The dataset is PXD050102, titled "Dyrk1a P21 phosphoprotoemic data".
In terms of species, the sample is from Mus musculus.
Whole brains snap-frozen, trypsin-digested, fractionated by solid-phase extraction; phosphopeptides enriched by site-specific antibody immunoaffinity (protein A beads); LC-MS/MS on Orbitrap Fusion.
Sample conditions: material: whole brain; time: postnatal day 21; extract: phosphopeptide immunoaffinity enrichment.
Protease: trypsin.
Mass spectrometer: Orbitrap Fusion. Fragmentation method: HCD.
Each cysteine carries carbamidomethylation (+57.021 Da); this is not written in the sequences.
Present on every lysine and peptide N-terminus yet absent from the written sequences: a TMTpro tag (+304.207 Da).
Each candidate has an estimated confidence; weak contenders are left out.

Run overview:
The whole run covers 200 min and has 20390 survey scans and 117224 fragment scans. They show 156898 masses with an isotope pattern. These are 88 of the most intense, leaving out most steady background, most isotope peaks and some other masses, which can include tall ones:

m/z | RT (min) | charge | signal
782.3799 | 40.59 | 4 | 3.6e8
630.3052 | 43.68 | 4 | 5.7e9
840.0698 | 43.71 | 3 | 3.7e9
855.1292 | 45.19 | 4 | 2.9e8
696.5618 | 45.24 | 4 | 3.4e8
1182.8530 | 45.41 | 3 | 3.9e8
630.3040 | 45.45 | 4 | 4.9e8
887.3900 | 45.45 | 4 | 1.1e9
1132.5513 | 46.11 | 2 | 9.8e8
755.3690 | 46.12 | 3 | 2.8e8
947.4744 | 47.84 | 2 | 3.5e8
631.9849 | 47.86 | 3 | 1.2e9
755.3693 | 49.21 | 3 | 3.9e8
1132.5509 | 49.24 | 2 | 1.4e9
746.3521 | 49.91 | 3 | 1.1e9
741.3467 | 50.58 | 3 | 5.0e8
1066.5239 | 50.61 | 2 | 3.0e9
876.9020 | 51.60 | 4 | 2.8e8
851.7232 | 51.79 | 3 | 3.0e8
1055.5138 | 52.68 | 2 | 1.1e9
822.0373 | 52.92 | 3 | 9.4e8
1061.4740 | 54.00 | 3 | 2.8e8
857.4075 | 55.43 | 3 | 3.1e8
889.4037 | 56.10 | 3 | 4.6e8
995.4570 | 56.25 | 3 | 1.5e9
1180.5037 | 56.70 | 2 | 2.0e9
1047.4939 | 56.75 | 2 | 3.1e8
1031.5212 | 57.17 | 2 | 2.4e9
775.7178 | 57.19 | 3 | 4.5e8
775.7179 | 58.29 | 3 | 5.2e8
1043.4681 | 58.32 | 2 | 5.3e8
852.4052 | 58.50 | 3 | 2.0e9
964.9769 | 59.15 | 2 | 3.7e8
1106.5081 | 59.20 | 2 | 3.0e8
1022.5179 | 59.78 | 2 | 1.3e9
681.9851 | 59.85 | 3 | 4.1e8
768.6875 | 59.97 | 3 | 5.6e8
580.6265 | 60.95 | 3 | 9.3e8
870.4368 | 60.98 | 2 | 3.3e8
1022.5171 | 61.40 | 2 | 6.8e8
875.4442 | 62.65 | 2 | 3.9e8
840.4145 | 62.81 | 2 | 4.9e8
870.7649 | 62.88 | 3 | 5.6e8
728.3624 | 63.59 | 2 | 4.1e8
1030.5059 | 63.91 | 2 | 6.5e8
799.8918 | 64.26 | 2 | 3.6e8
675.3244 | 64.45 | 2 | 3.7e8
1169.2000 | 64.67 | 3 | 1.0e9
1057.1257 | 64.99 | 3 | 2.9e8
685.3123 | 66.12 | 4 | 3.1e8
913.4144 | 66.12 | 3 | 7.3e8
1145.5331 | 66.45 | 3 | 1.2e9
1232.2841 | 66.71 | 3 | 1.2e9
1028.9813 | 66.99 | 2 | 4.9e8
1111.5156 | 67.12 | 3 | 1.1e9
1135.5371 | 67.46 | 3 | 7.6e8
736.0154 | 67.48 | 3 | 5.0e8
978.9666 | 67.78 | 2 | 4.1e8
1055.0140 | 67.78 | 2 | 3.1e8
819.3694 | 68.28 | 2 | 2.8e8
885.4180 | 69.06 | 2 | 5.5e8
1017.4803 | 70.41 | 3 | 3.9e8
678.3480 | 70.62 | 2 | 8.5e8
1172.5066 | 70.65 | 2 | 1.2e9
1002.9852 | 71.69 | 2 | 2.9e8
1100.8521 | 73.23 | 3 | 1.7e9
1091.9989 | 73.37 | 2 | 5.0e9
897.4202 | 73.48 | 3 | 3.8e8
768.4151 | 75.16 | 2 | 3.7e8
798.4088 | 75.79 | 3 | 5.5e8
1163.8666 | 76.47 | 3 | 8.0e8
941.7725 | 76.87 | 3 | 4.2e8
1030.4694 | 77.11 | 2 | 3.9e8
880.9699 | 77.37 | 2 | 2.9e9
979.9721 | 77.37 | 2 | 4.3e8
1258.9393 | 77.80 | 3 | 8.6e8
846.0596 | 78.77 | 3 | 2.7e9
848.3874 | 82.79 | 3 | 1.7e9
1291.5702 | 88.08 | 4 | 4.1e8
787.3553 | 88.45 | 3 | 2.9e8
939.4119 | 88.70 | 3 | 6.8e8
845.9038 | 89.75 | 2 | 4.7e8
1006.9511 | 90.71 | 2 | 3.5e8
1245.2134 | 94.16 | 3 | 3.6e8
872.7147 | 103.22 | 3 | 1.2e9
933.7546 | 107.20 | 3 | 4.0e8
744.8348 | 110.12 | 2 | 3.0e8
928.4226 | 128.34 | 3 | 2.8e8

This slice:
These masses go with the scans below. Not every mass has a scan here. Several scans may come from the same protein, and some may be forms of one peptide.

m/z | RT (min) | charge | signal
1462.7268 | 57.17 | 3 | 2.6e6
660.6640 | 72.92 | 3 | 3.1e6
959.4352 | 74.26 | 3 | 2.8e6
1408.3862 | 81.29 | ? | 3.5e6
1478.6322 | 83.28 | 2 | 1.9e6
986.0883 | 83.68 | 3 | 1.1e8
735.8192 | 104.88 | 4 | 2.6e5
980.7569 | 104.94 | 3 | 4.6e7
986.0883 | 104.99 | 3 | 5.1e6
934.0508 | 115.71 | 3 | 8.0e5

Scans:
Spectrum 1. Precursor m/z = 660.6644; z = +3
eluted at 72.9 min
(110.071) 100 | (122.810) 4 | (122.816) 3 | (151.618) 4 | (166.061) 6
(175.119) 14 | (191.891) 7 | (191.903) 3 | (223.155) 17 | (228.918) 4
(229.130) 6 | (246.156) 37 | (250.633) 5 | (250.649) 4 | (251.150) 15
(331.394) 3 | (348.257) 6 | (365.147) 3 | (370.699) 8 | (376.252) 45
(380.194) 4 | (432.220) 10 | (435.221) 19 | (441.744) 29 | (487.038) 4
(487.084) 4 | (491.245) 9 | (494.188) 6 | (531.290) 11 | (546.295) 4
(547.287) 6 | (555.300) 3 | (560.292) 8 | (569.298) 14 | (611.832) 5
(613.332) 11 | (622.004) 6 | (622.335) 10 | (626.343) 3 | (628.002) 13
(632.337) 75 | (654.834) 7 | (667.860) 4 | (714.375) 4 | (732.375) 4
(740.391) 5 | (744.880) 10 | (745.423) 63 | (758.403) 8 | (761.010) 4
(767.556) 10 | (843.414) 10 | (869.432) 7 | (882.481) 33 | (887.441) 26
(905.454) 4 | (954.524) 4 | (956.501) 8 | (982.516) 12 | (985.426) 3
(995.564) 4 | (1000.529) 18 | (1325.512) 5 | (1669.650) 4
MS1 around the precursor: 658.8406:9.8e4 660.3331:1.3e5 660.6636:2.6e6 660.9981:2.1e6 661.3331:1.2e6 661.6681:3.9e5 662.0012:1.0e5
Candidate: APTS(+79.97)DEIHITVGEAR
Estimated confidence: very likely
Could also be: APT(+79.97)SDEIHITVGEAR (long shot)
Positional isomers that this scan does not fully resolve.
Fragment ions (top candidate):
m/z 175.119: y1
m/z 246.156: y2
m/z 432.220: y4
m/z 531.290: y5
m/z 632.337: y6
m/z 745.423: y7
m/z 882.481: y8
m/z 441.744: y8^2
m/z 995.564: y9
m/z 376.252: b1
m/z 985.426: b6
m/z 229.130: y2-NH3
m/z 654.834: y12-H3PO4^2
m/z 758.403: b5-H3PO4
m/z 887.441: b6-H3PO4
m/z 1000.529: b7-H3PO4
m/z 569.298: b8-H3PO4^2
m/z 348.257: a1
m/z 628.002: parent-H3PO4^3
m/z 223.155: IH-CO internal
m/z 251.150: IH internal
m/z 380.194: EIH internal
m/z 110.071: H immonium

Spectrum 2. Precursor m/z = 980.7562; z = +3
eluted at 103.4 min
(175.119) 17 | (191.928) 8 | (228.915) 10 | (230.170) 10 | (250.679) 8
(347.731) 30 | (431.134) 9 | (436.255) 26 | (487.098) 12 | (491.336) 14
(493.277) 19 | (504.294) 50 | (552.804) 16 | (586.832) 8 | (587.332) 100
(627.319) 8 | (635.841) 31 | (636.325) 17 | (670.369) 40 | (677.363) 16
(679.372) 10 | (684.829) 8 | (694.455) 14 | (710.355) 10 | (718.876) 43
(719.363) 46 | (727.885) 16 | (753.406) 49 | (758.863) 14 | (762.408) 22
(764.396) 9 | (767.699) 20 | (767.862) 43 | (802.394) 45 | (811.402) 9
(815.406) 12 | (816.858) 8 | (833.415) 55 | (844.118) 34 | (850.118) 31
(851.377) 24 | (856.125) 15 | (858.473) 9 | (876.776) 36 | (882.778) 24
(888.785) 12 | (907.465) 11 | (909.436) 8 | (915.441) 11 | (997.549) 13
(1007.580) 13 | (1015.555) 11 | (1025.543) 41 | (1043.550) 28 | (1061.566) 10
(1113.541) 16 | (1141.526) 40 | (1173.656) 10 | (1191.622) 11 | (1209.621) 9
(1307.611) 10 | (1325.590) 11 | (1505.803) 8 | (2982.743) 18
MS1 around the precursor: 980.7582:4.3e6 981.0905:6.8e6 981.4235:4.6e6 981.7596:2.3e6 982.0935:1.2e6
Candidate: MGPSSS(+79.97)PIPS(+79.97)PS(+79.97)PS(+79.97)PTDSKR
Estimated confidence: very likely
Could also be: none found
Fragment ions:
m/z 175.119: y1
m/z 694.455: y3
m/z 347.731: y3^2
m/z 1007.580: y6
m/z 504.294: y6^2
m/z 636.325: y8^2
m/z 436.255: b1
m/z 493.277: b2
m/z 677.363: b4
m/z 764.396: b5
m/z 1141.526: b8
m/z 1173.656: y8-H3PO4
m/z 587.332: y8-H3PO4^2
m/z 627.319: y8-H2O^2
m/z 719.363: y10-H3PO4^2
m/z 851.377: y12-H3PO4^2
m/z 833.415: b6-H3PO4
m/z 1043.550: b8-H3PO4
m/z 1307.611: b10-H3PO4
m/z 1113.541: a8

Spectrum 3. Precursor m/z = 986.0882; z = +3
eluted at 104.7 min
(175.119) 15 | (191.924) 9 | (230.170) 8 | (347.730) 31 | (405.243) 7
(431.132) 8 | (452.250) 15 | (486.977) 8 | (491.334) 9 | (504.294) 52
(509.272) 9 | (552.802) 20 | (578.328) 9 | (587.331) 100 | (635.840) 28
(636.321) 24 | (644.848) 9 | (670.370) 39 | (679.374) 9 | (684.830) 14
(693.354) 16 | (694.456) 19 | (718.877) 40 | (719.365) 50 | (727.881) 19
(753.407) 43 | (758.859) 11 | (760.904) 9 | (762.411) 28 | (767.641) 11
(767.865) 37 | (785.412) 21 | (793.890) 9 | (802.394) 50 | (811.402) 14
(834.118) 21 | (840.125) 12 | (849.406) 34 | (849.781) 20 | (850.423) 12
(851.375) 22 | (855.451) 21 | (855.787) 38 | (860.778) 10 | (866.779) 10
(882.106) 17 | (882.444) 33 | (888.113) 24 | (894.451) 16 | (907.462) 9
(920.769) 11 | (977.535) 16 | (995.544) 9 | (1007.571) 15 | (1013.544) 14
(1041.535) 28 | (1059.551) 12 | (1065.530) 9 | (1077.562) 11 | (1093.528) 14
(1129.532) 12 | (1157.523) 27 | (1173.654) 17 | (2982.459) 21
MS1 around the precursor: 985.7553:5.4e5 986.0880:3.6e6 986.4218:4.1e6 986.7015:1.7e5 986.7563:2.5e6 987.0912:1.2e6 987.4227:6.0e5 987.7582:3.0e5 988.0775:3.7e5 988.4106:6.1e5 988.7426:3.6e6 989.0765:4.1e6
Compared with scan 2, this peptide measures about 16.00 Da heavier. Shared peaks include that scan's y1, y3, y3^2, y6, y6^2 and y8^2. Shifted by that mass: scan 2's b1 to 452.250, b2 to 509.272, b4 to 693.354, b8 to 1157.523.
Candidate: M(+15.99)GPSSS(+79.97)PIPS(+79.97)PS(+79.97)PS(+79.97)PTDSKR
Estimated confidence: likely
Could also be: M(+15.99)GPSS(+79.97)SPIPS(+79.97)PS(+79.97)PS(+79.97)PTDSKR (long shot)
Positional isomers that this scan does not fully resolve.
Fragment ions (top candidate):
m/z 175.119: y1
m/z 694.456: y3
m/z 347.730: y3^2
m/z 405.243: y4^2
m/z 1007.571: y6
m/z 504.294: y6^2
m/z 636.321: y8^2
m/z 452.250: b1
m/z 509.272: b2
m/z 693.354: b4
m/z 1157.523: b8
m/z 1173.654: y8-H3PO4
m/z 587.331: y8-H3PO4^2
m/z 851.375: y12-H3PO4^2
m/z 849.406: b6-H3PO4
m/z 1059.551: b8-H3PO4
m/z 1093.528: b8-CH4SO
m/z 578.328: a3
m/z 1129.532: a8

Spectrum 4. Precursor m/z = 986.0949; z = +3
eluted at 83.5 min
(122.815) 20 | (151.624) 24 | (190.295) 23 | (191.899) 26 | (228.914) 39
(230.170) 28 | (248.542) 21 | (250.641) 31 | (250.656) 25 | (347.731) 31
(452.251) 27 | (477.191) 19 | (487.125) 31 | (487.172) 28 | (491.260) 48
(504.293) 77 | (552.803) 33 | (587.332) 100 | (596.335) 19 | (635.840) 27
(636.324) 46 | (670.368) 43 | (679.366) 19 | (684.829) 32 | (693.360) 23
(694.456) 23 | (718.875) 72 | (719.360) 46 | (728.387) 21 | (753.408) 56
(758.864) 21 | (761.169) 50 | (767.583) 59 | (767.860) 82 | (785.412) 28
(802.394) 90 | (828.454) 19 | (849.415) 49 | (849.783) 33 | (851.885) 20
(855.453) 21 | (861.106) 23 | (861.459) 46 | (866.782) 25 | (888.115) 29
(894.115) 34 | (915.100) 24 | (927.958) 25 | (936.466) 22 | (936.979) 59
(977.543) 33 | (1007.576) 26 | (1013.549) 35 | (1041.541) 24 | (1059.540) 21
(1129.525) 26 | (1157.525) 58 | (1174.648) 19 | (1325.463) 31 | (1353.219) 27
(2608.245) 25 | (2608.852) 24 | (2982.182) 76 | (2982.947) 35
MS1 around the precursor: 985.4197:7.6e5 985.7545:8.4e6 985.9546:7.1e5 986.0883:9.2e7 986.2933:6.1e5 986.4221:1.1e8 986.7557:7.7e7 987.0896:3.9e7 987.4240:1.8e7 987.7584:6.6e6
Against scan 2, the neutral mass is about 16.02 Da heavier. The peaks in common include that scan's y3, y3^2, y6, y6^2 and y8^2. Shifted by that mass: scan 2's b8 to 1157.525.
Candidate: M(+15.99)GPSSS(+79.97)PIPS(+79.97)PS(+79.97)PS(+79.97)PTDSKR
Estimated confidence: toss-up
Could also be: M(+15.99)GPSS(+79.97)SPIPS(+79.97)PS(+79.97)PS(+79.97)PTDSKR (long shot)
Positional isomers that this scan does not fully resolve.
Fragment ions (top candidate):
m/z 694.456: y3
m/z 347.731: y3^2
m/z 1007.576: y6
m/z 504.293: y6^2
m/z 636.324: y8^2
m/z 452.251: b1
m/z 693.360: b4
m/z 1157.525: b8
m/z 587.332: y8-H3PO4^2
m/z 719.360: y10-H3PO4^2
m/z 491.260: b2-H2O
m/z 849.415: b6-H3PO4
m/z 1059.540: b8-H3PO4
m/z 1129.525: a8

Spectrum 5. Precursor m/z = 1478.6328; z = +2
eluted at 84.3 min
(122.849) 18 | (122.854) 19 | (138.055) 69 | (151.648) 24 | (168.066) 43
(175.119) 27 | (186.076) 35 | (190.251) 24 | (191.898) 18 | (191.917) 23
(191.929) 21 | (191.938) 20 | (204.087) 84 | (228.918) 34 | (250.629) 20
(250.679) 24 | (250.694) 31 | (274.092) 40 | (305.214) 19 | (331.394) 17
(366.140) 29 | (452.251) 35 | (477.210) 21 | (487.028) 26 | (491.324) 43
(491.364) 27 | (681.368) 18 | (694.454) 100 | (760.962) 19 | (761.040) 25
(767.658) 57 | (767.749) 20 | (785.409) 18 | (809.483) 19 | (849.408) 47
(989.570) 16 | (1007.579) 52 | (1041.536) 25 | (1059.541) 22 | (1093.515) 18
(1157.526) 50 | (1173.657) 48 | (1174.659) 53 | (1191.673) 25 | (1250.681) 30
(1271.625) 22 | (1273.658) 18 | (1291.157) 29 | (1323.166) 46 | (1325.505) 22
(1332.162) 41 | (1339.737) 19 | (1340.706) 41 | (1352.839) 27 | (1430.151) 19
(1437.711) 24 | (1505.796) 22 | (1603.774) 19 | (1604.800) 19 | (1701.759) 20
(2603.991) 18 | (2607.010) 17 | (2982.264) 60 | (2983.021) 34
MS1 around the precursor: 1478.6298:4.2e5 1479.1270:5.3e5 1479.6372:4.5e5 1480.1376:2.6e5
Compared with scan 2, this peptide measures about 16.00 Da heavier. Recurring here: scan 2's y1, y3 and y6. Moved by the same mass: that scan's b1 to 452.251, b8 to 1157.526.
Candidate: M(+15.99)GPSSS(+79.97)PIPS(+79.97)PS(+79.97)PS(+79.97)PTDSKR
Estimated confidence: toss-up
Could also be: M(+15.99)GPS(+79.97)SSPIPS(+79.97)PS(+79.97)PS(+79.97)PTDSKR (long shot); M(+15.99)GPSS(+79.97)SPIPS(+79.97)PS(+79.97)PS(+79.97)PTDSKR (long shot)
Positional isomers that this scan does not fully resolve.
Fragment ions (top candidate):
m/z 175.119: y1
m/z 694.454: y3
m/z 809.483: y4
m/z 1007.579: y6
m/z 1271.625: y8
m/z 452.251: b1
m/z 1157.526: b8
m/z 989.570: y6-H2O
m/z 1173.657: y8-H3PO4
m/z 1437.711: y10-H3PO4
m/z 1701.759: y12-H3PO4
m/z 849.408: b6-H3PO4
m/z 1059.541: b8-H3PO4
m/z 305.214: whole tag
m/z 1174.659: y8-H3PO4 isotope

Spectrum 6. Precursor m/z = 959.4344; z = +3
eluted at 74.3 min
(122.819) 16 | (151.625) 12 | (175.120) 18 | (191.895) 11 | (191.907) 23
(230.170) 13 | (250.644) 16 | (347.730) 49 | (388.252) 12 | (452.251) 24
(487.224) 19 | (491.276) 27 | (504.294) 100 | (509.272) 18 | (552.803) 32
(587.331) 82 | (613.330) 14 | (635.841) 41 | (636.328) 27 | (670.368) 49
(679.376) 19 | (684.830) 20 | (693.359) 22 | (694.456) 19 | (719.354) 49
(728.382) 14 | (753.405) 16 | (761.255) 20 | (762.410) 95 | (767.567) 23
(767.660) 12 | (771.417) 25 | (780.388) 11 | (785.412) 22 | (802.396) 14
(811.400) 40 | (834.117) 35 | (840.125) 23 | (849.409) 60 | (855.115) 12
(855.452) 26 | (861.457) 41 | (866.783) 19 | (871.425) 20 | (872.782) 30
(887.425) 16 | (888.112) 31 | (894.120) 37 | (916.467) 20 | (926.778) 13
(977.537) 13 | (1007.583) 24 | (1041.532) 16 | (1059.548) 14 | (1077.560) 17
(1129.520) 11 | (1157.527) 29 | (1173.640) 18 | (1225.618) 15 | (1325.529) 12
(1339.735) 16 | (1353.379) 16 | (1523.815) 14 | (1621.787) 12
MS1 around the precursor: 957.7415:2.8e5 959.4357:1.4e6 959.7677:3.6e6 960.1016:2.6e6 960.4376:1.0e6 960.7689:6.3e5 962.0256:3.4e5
Against scan 2, the neutral mass is about 63.97 Da lighter. Recurring here: scan 2's y1, y3, y3^2, y6, y6^2 and y8^2.
Candidate: M(+15.99)GPSSS(+79.97)PIPSPS(+79.97)PS(+79.97)PTDSKR
Estimated confidence: likely
Could also be: M(+15.99)GPSSS(+79.97)PIPS(+79.97)PSPS(+79.97)PTDSKR (long shot)
Positional isomers that this scan does not fully resolve.
Fragment ions (top candidate):
m/z 175.120: y1
m/z 694.456: y3
m/z 347.730: y3^2
m/z 1007.583: y6
m/z 504.294: y6^2
m/z 636.328: y8^2
m/z 452.251: b1
m/z 509.272: b2
m/z 693.359: b4
m/z 780.388: b5
m/z 1157.527: b8
m/z 587.331: y8-H3PO4^2
m/z 719.354: y10-H3PO4^2
m/z 1621.787: y12-H3PO4
m/z 811.400: y12-H3PO4^2
m/z 916.467: y14-H3PO4^2
m/z 849.409: b6-H3PO4
m/z 1059.548: b8-H3PO4
m/z 926.778: parent-H3PO4^3

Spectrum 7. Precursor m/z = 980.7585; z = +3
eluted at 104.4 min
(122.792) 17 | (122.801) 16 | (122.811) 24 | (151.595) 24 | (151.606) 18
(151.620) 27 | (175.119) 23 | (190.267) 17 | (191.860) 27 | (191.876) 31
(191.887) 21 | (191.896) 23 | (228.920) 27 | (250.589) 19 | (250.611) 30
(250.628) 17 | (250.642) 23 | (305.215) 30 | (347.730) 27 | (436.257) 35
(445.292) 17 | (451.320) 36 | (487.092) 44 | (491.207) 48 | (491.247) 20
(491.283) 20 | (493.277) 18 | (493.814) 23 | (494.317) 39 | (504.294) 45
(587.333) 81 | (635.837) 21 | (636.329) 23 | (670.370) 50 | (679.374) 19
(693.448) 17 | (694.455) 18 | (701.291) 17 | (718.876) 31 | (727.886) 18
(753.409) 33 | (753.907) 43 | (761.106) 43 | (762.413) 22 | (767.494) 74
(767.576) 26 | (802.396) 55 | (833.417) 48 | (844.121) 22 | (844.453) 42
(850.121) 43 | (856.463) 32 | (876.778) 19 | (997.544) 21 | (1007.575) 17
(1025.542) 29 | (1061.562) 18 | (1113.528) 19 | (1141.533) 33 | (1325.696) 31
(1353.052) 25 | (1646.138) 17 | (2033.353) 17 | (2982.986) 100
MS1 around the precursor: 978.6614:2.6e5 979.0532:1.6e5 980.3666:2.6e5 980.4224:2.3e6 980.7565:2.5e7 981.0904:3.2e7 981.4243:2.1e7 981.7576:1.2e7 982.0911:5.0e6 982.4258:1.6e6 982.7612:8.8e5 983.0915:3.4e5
Candidate: MGPSSS(+79.97)PIPS(+79.97)PS(+79.97)PS(+79.97)PTDSKR
Estimated confidence: toss-up
Could also be: MGPSS(+79.97)SPIPS(+79.97)PS(+79.97)PS(+79.97)PTDSKR (long shot); MGPS(+79.97)SSPIPS(+79.97)PS(+79.97)PS(+79.97)PTDSKR (long shot)
Positional isomers that this scan does not fully resolve.
Fragment ions (top candidate):
m/z 175.119: y1
m/z 694.455: y3
m/z 347.730: y3^2
m/z 1007.575: y6
m/z 504.294: y6^2
m/z 436.257: b1
m/z 493.277: b2
m/z 1141.533: b8
m/z 587.333: y8-H3PO4^2
m/z 833.417: b6-H3PO4
m/z 1113.528: a8
m/z 305.215: whole tag

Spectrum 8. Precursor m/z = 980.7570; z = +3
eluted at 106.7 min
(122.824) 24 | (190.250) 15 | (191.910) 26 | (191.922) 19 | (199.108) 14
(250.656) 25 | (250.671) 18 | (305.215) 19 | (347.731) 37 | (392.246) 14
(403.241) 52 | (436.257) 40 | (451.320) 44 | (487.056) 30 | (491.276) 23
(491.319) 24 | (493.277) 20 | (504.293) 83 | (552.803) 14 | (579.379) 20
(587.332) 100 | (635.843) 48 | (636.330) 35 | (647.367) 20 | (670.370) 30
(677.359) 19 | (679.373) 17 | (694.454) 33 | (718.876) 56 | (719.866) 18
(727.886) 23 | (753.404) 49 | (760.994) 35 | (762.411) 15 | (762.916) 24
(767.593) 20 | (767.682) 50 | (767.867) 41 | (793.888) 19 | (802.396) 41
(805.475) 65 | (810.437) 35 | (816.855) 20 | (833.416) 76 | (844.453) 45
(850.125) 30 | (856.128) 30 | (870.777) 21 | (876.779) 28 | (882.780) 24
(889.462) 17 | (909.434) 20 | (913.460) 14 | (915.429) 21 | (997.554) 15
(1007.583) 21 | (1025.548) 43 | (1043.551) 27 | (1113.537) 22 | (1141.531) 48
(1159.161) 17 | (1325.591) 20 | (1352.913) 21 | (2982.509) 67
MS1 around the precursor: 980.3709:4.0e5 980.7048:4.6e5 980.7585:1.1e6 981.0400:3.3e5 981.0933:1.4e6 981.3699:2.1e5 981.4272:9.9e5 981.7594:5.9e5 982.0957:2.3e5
The same precursor as scan 2, but 3 min later. Recurring here: scan 2's b1, b2, b4, b8, y3, y3^2, y6 and y6^2.
Candidate: MGPSSS(+79.97)PIPS(+79.97)PS(+79.97)PS(+79.97)PTDSKR
Estimated confidence: toss-up
Could also be: MGPSS(+79.97)SPIPS(+79.97)PS(+79.97)PS(+79.97)PTDSKR (long shot)
Positional isomers that this scan does not fully resolve.
Fragment ions (top candidate):
m/z 694.454: y3
m/z 347.731: y3^2
m/z 1007.583: y6
m/z 504.293: y6^2
m/z 436.257: b1
m/z 493.277: b2
m/z 677.359: b4
m/z 1141.531: b8
m/z 587.332: y8-H3PO4^2
m/z 833.416: b6-H3PO4
m/z 1043.551: b8-H3PO4
m/z 1113.537: a8
m/z 305.215: whole tag

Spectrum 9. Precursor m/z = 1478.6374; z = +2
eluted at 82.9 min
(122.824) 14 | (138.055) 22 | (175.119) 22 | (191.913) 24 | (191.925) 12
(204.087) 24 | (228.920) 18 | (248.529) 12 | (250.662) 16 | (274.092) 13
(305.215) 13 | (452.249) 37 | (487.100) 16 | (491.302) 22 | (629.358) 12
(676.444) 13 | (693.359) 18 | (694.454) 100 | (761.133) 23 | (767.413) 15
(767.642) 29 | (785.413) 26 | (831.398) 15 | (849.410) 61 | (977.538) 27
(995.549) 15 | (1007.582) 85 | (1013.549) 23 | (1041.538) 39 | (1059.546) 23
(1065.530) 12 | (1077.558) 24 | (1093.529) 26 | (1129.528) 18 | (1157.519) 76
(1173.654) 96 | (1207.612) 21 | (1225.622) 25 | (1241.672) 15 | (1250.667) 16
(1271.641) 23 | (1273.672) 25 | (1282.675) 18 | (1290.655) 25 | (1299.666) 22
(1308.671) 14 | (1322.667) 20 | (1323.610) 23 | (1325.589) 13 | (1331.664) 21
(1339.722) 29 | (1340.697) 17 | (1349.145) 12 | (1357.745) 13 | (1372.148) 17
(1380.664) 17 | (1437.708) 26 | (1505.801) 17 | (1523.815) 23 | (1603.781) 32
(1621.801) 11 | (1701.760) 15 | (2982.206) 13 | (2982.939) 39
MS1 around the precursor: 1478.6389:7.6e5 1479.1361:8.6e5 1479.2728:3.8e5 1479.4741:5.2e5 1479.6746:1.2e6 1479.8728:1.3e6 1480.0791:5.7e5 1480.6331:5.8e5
Relative to scan 2, the neutral mass is about 16.01 Da heavier. The peaks in common include scan 2's y1, y3 and y6. Shifted by that mass: that scan's b8 to 1157.519.
Candidate: M(+15.99)GPSSS(+79.97)PIPS(+79.97)PS(+79.97)PS(+79.97)PTDSKR
Estimated confidence: likely
Could also be: M(+15.99)GPSS(+79.97)SPIPS(+79.97)PS(+79.97)PS(+79.97)PTDSKR (long shot)
Positional isomers that this scan does not fully resolve.
Fragment ions (top candidate):
m/z 175.119: y1
m/z 694.454: y3
m/z 1007.582: y6
m/z 1271.641: y8
m/z 452.249: b1
m/z 693.359: b4
m/z 1157.519: b8
m/z 676.444: y3-H2O
m/z 1173.654: y8-H3PO4
m/z 1437.708: y10-H3PO4
m/z 1701.760: y12-H3PO4
m/z 629.358: b4-CH4SO
m/z 849.410: b6-H3PO4
m/z 1059.546: b8-H3PO4
m/z 1093.529: b8-CH4SO
m/z 1323.610: b10-H3PO4
m/z 1129.528: a8
m/z 305.215: whole tag

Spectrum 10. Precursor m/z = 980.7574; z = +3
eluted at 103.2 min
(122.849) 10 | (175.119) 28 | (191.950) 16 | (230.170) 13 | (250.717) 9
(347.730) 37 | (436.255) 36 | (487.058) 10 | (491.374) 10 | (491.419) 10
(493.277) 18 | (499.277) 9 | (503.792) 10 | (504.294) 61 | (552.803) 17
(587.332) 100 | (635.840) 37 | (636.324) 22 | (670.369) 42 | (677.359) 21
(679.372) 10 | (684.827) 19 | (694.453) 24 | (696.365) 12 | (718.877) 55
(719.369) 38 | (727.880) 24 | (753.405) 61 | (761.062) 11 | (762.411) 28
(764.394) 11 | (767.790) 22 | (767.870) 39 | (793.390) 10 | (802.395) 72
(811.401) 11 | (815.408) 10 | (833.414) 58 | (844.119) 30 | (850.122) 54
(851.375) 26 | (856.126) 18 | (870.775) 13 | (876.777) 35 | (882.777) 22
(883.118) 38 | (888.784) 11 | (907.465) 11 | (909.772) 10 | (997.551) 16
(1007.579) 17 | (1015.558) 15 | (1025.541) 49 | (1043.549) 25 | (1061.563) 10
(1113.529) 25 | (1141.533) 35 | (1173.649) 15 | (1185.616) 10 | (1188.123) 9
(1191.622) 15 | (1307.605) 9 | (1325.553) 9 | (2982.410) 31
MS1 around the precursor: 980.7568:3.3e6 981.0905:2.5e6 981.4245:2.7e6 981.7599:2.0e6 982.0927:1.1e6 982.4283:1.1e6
Same precursor as scan 2 and at about the same time. Shared peaks include scan 2's b5, b8, y1, y3, y3^2, y6, y6^2 and y8^2.
Candidate: MGPSSS(+79.97)PIPS(+79.97)PS(+79.97)PS(+79.97)PTDSKR
Estimated confidence: very likely
Could also be: none found
Fragment ions:
m/z 175.119: y1
m/z 694.453: y3
m/z 347.730: y3^2
m/z 1007.579: y6
m/z 504.294: y6^2
m/z 636.324: y8^2
m/z 436.255: b1
m/z 493.277: b2
m/z 677.359: b4
m/z 764.394: b5
m/z 1141.533: b8
m/z 1173.649: y8-H3PO4
m/z 587.332: y8-H3PO4^2
m/z 851.375: y12-H3PO4^2
m/z 833.414: b6-H3PO4
m/z 1043.549: b8-H3PO4
m/z 1307.605: b10-H3PO4
m/z 1113.529: a8

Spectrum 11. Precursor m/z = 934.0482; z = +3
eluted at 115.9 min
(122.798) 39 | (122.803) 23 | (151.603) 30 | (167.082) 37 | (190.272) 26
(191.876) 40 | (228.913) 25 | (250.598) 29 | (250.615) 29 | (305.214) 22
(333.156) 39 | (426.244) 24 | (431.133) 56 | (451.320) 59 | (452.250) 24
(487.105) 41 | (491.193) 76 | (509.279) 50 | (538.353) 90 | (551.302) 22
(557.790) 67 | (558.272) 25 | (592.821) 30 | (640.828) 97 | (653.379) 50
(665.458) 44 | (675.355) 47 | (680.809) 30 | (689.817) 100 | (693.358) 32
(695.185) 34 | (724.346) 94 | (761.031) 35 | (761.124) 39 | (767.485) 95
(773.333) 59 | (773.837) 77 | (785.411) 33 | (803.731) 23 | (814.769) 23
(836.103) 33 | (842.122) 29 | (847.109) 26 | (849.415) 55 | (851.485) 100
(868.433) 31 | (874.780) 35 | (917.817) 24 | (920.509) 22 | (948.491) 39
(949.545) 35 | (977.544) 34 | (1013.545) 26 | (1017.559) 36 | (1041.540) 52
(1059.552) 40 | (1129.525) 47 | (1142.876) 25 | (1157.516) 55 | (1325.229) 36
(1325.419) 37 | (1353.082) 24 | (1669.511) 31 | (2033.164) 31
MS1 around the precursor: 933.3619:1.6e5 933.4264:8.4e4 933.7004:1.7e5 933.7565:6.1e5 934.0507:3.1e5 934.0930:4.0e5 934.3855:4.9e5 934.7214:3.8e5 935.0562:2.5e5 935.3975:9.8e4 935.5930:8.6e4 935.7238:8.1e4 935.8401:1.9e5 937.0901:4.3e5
Candidate: M(+15.99)GPSSS(+79.97)PIPS(+79.97)PS(+79.97)PS(+79.97)PTDSK
Estimated confidence: likely
Could also be: M(+15.99)GPSS(+79.97)SPIPS(+79.97)PS(+79.97)PS(+79.97)PTDSK (long shot)
Positional isomers that this scan does not fully resolve.
Fragment ions (top candidate):
m/z 451.320: y1
m/z 538.353: y2
m/z 653.379: y3
m/z 851.485: y5
m/z 426.244: y5^2
m/z 558.272: y7^2
m/z 452.250: b1
m/z 509.279: b2
m/z 693.358: b4
m/z 1157.516: b8
m/z 920.509: y6-H3PO4
m/z 1017.559: y7-H3PO4
m/z 773.333: y11-H3PO4^2
m/z 675.355: b4-H2O
m/z 849.415: b6-H3PO4
m/z 1059.552: b8-H3PO4
m/z 1129.525: a8
m/z 305.214: whole tag
m/z 773.837: y11-H3PO4^2 isotope

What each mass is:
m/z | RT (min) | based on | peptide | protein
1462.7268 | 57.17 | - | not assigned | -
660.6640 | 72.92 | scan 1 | APTS(+79.97)DEIHITVGEAR (site uncertain) | Prkcg
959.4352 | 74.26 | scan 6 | M(+15.99)GPSSS(+79.97)PIPSPS(+79.97)PS(+79.97)PTDSKR (site uncertain) | Prkcg
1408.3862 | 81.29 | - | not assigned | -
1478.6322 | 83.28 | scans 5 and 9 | M(+15.99)GPSSS(+79.97)PIPS(+79.97)PS(+79.97)PS(+79.97)PTDSKR (site uncertain) | Prkcg
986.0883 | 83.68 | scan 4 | M(+15.99)GPSSS(+79.97)PIPS(+79.97)PS(+79.97)PS(+79.97)PTDSKR (site uncertain) | Prkcg
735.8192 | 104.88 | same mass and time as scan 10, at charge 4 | MGPSSS(+79.97)PIPS(+79.97)PS(+79.97)PS(+79.97)PTDSKR | Prkcg
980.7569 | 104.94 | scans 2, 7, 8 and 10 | MGPSSS(+79.97)PIPS(+79.97)PS(+79.97)PS(+79.97)PTDSKR | Prkcg
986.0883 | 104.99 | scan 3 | M(+15.99)GPSSS(+79.97)PIPS(+79.97)PS(+79.97)PS(+79.97)PTDSKR (site uncertain) | Prkcg
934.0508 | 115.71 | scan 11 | M(+15.99)GPSSS(+79.97)PIPS(+79.97)PS(+79.97)PS(+79.97)PTDSK (site uncertain) | Prkcg

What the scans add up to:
- Scans 1, 2, 3, 4, 5, 6, 7, 8, 9, 10 and 11: 3 peptides of Protein kinase C gamma type (Prkcg, P63318). These scans cover residues 167-181 and 317-336 of its 697 residues.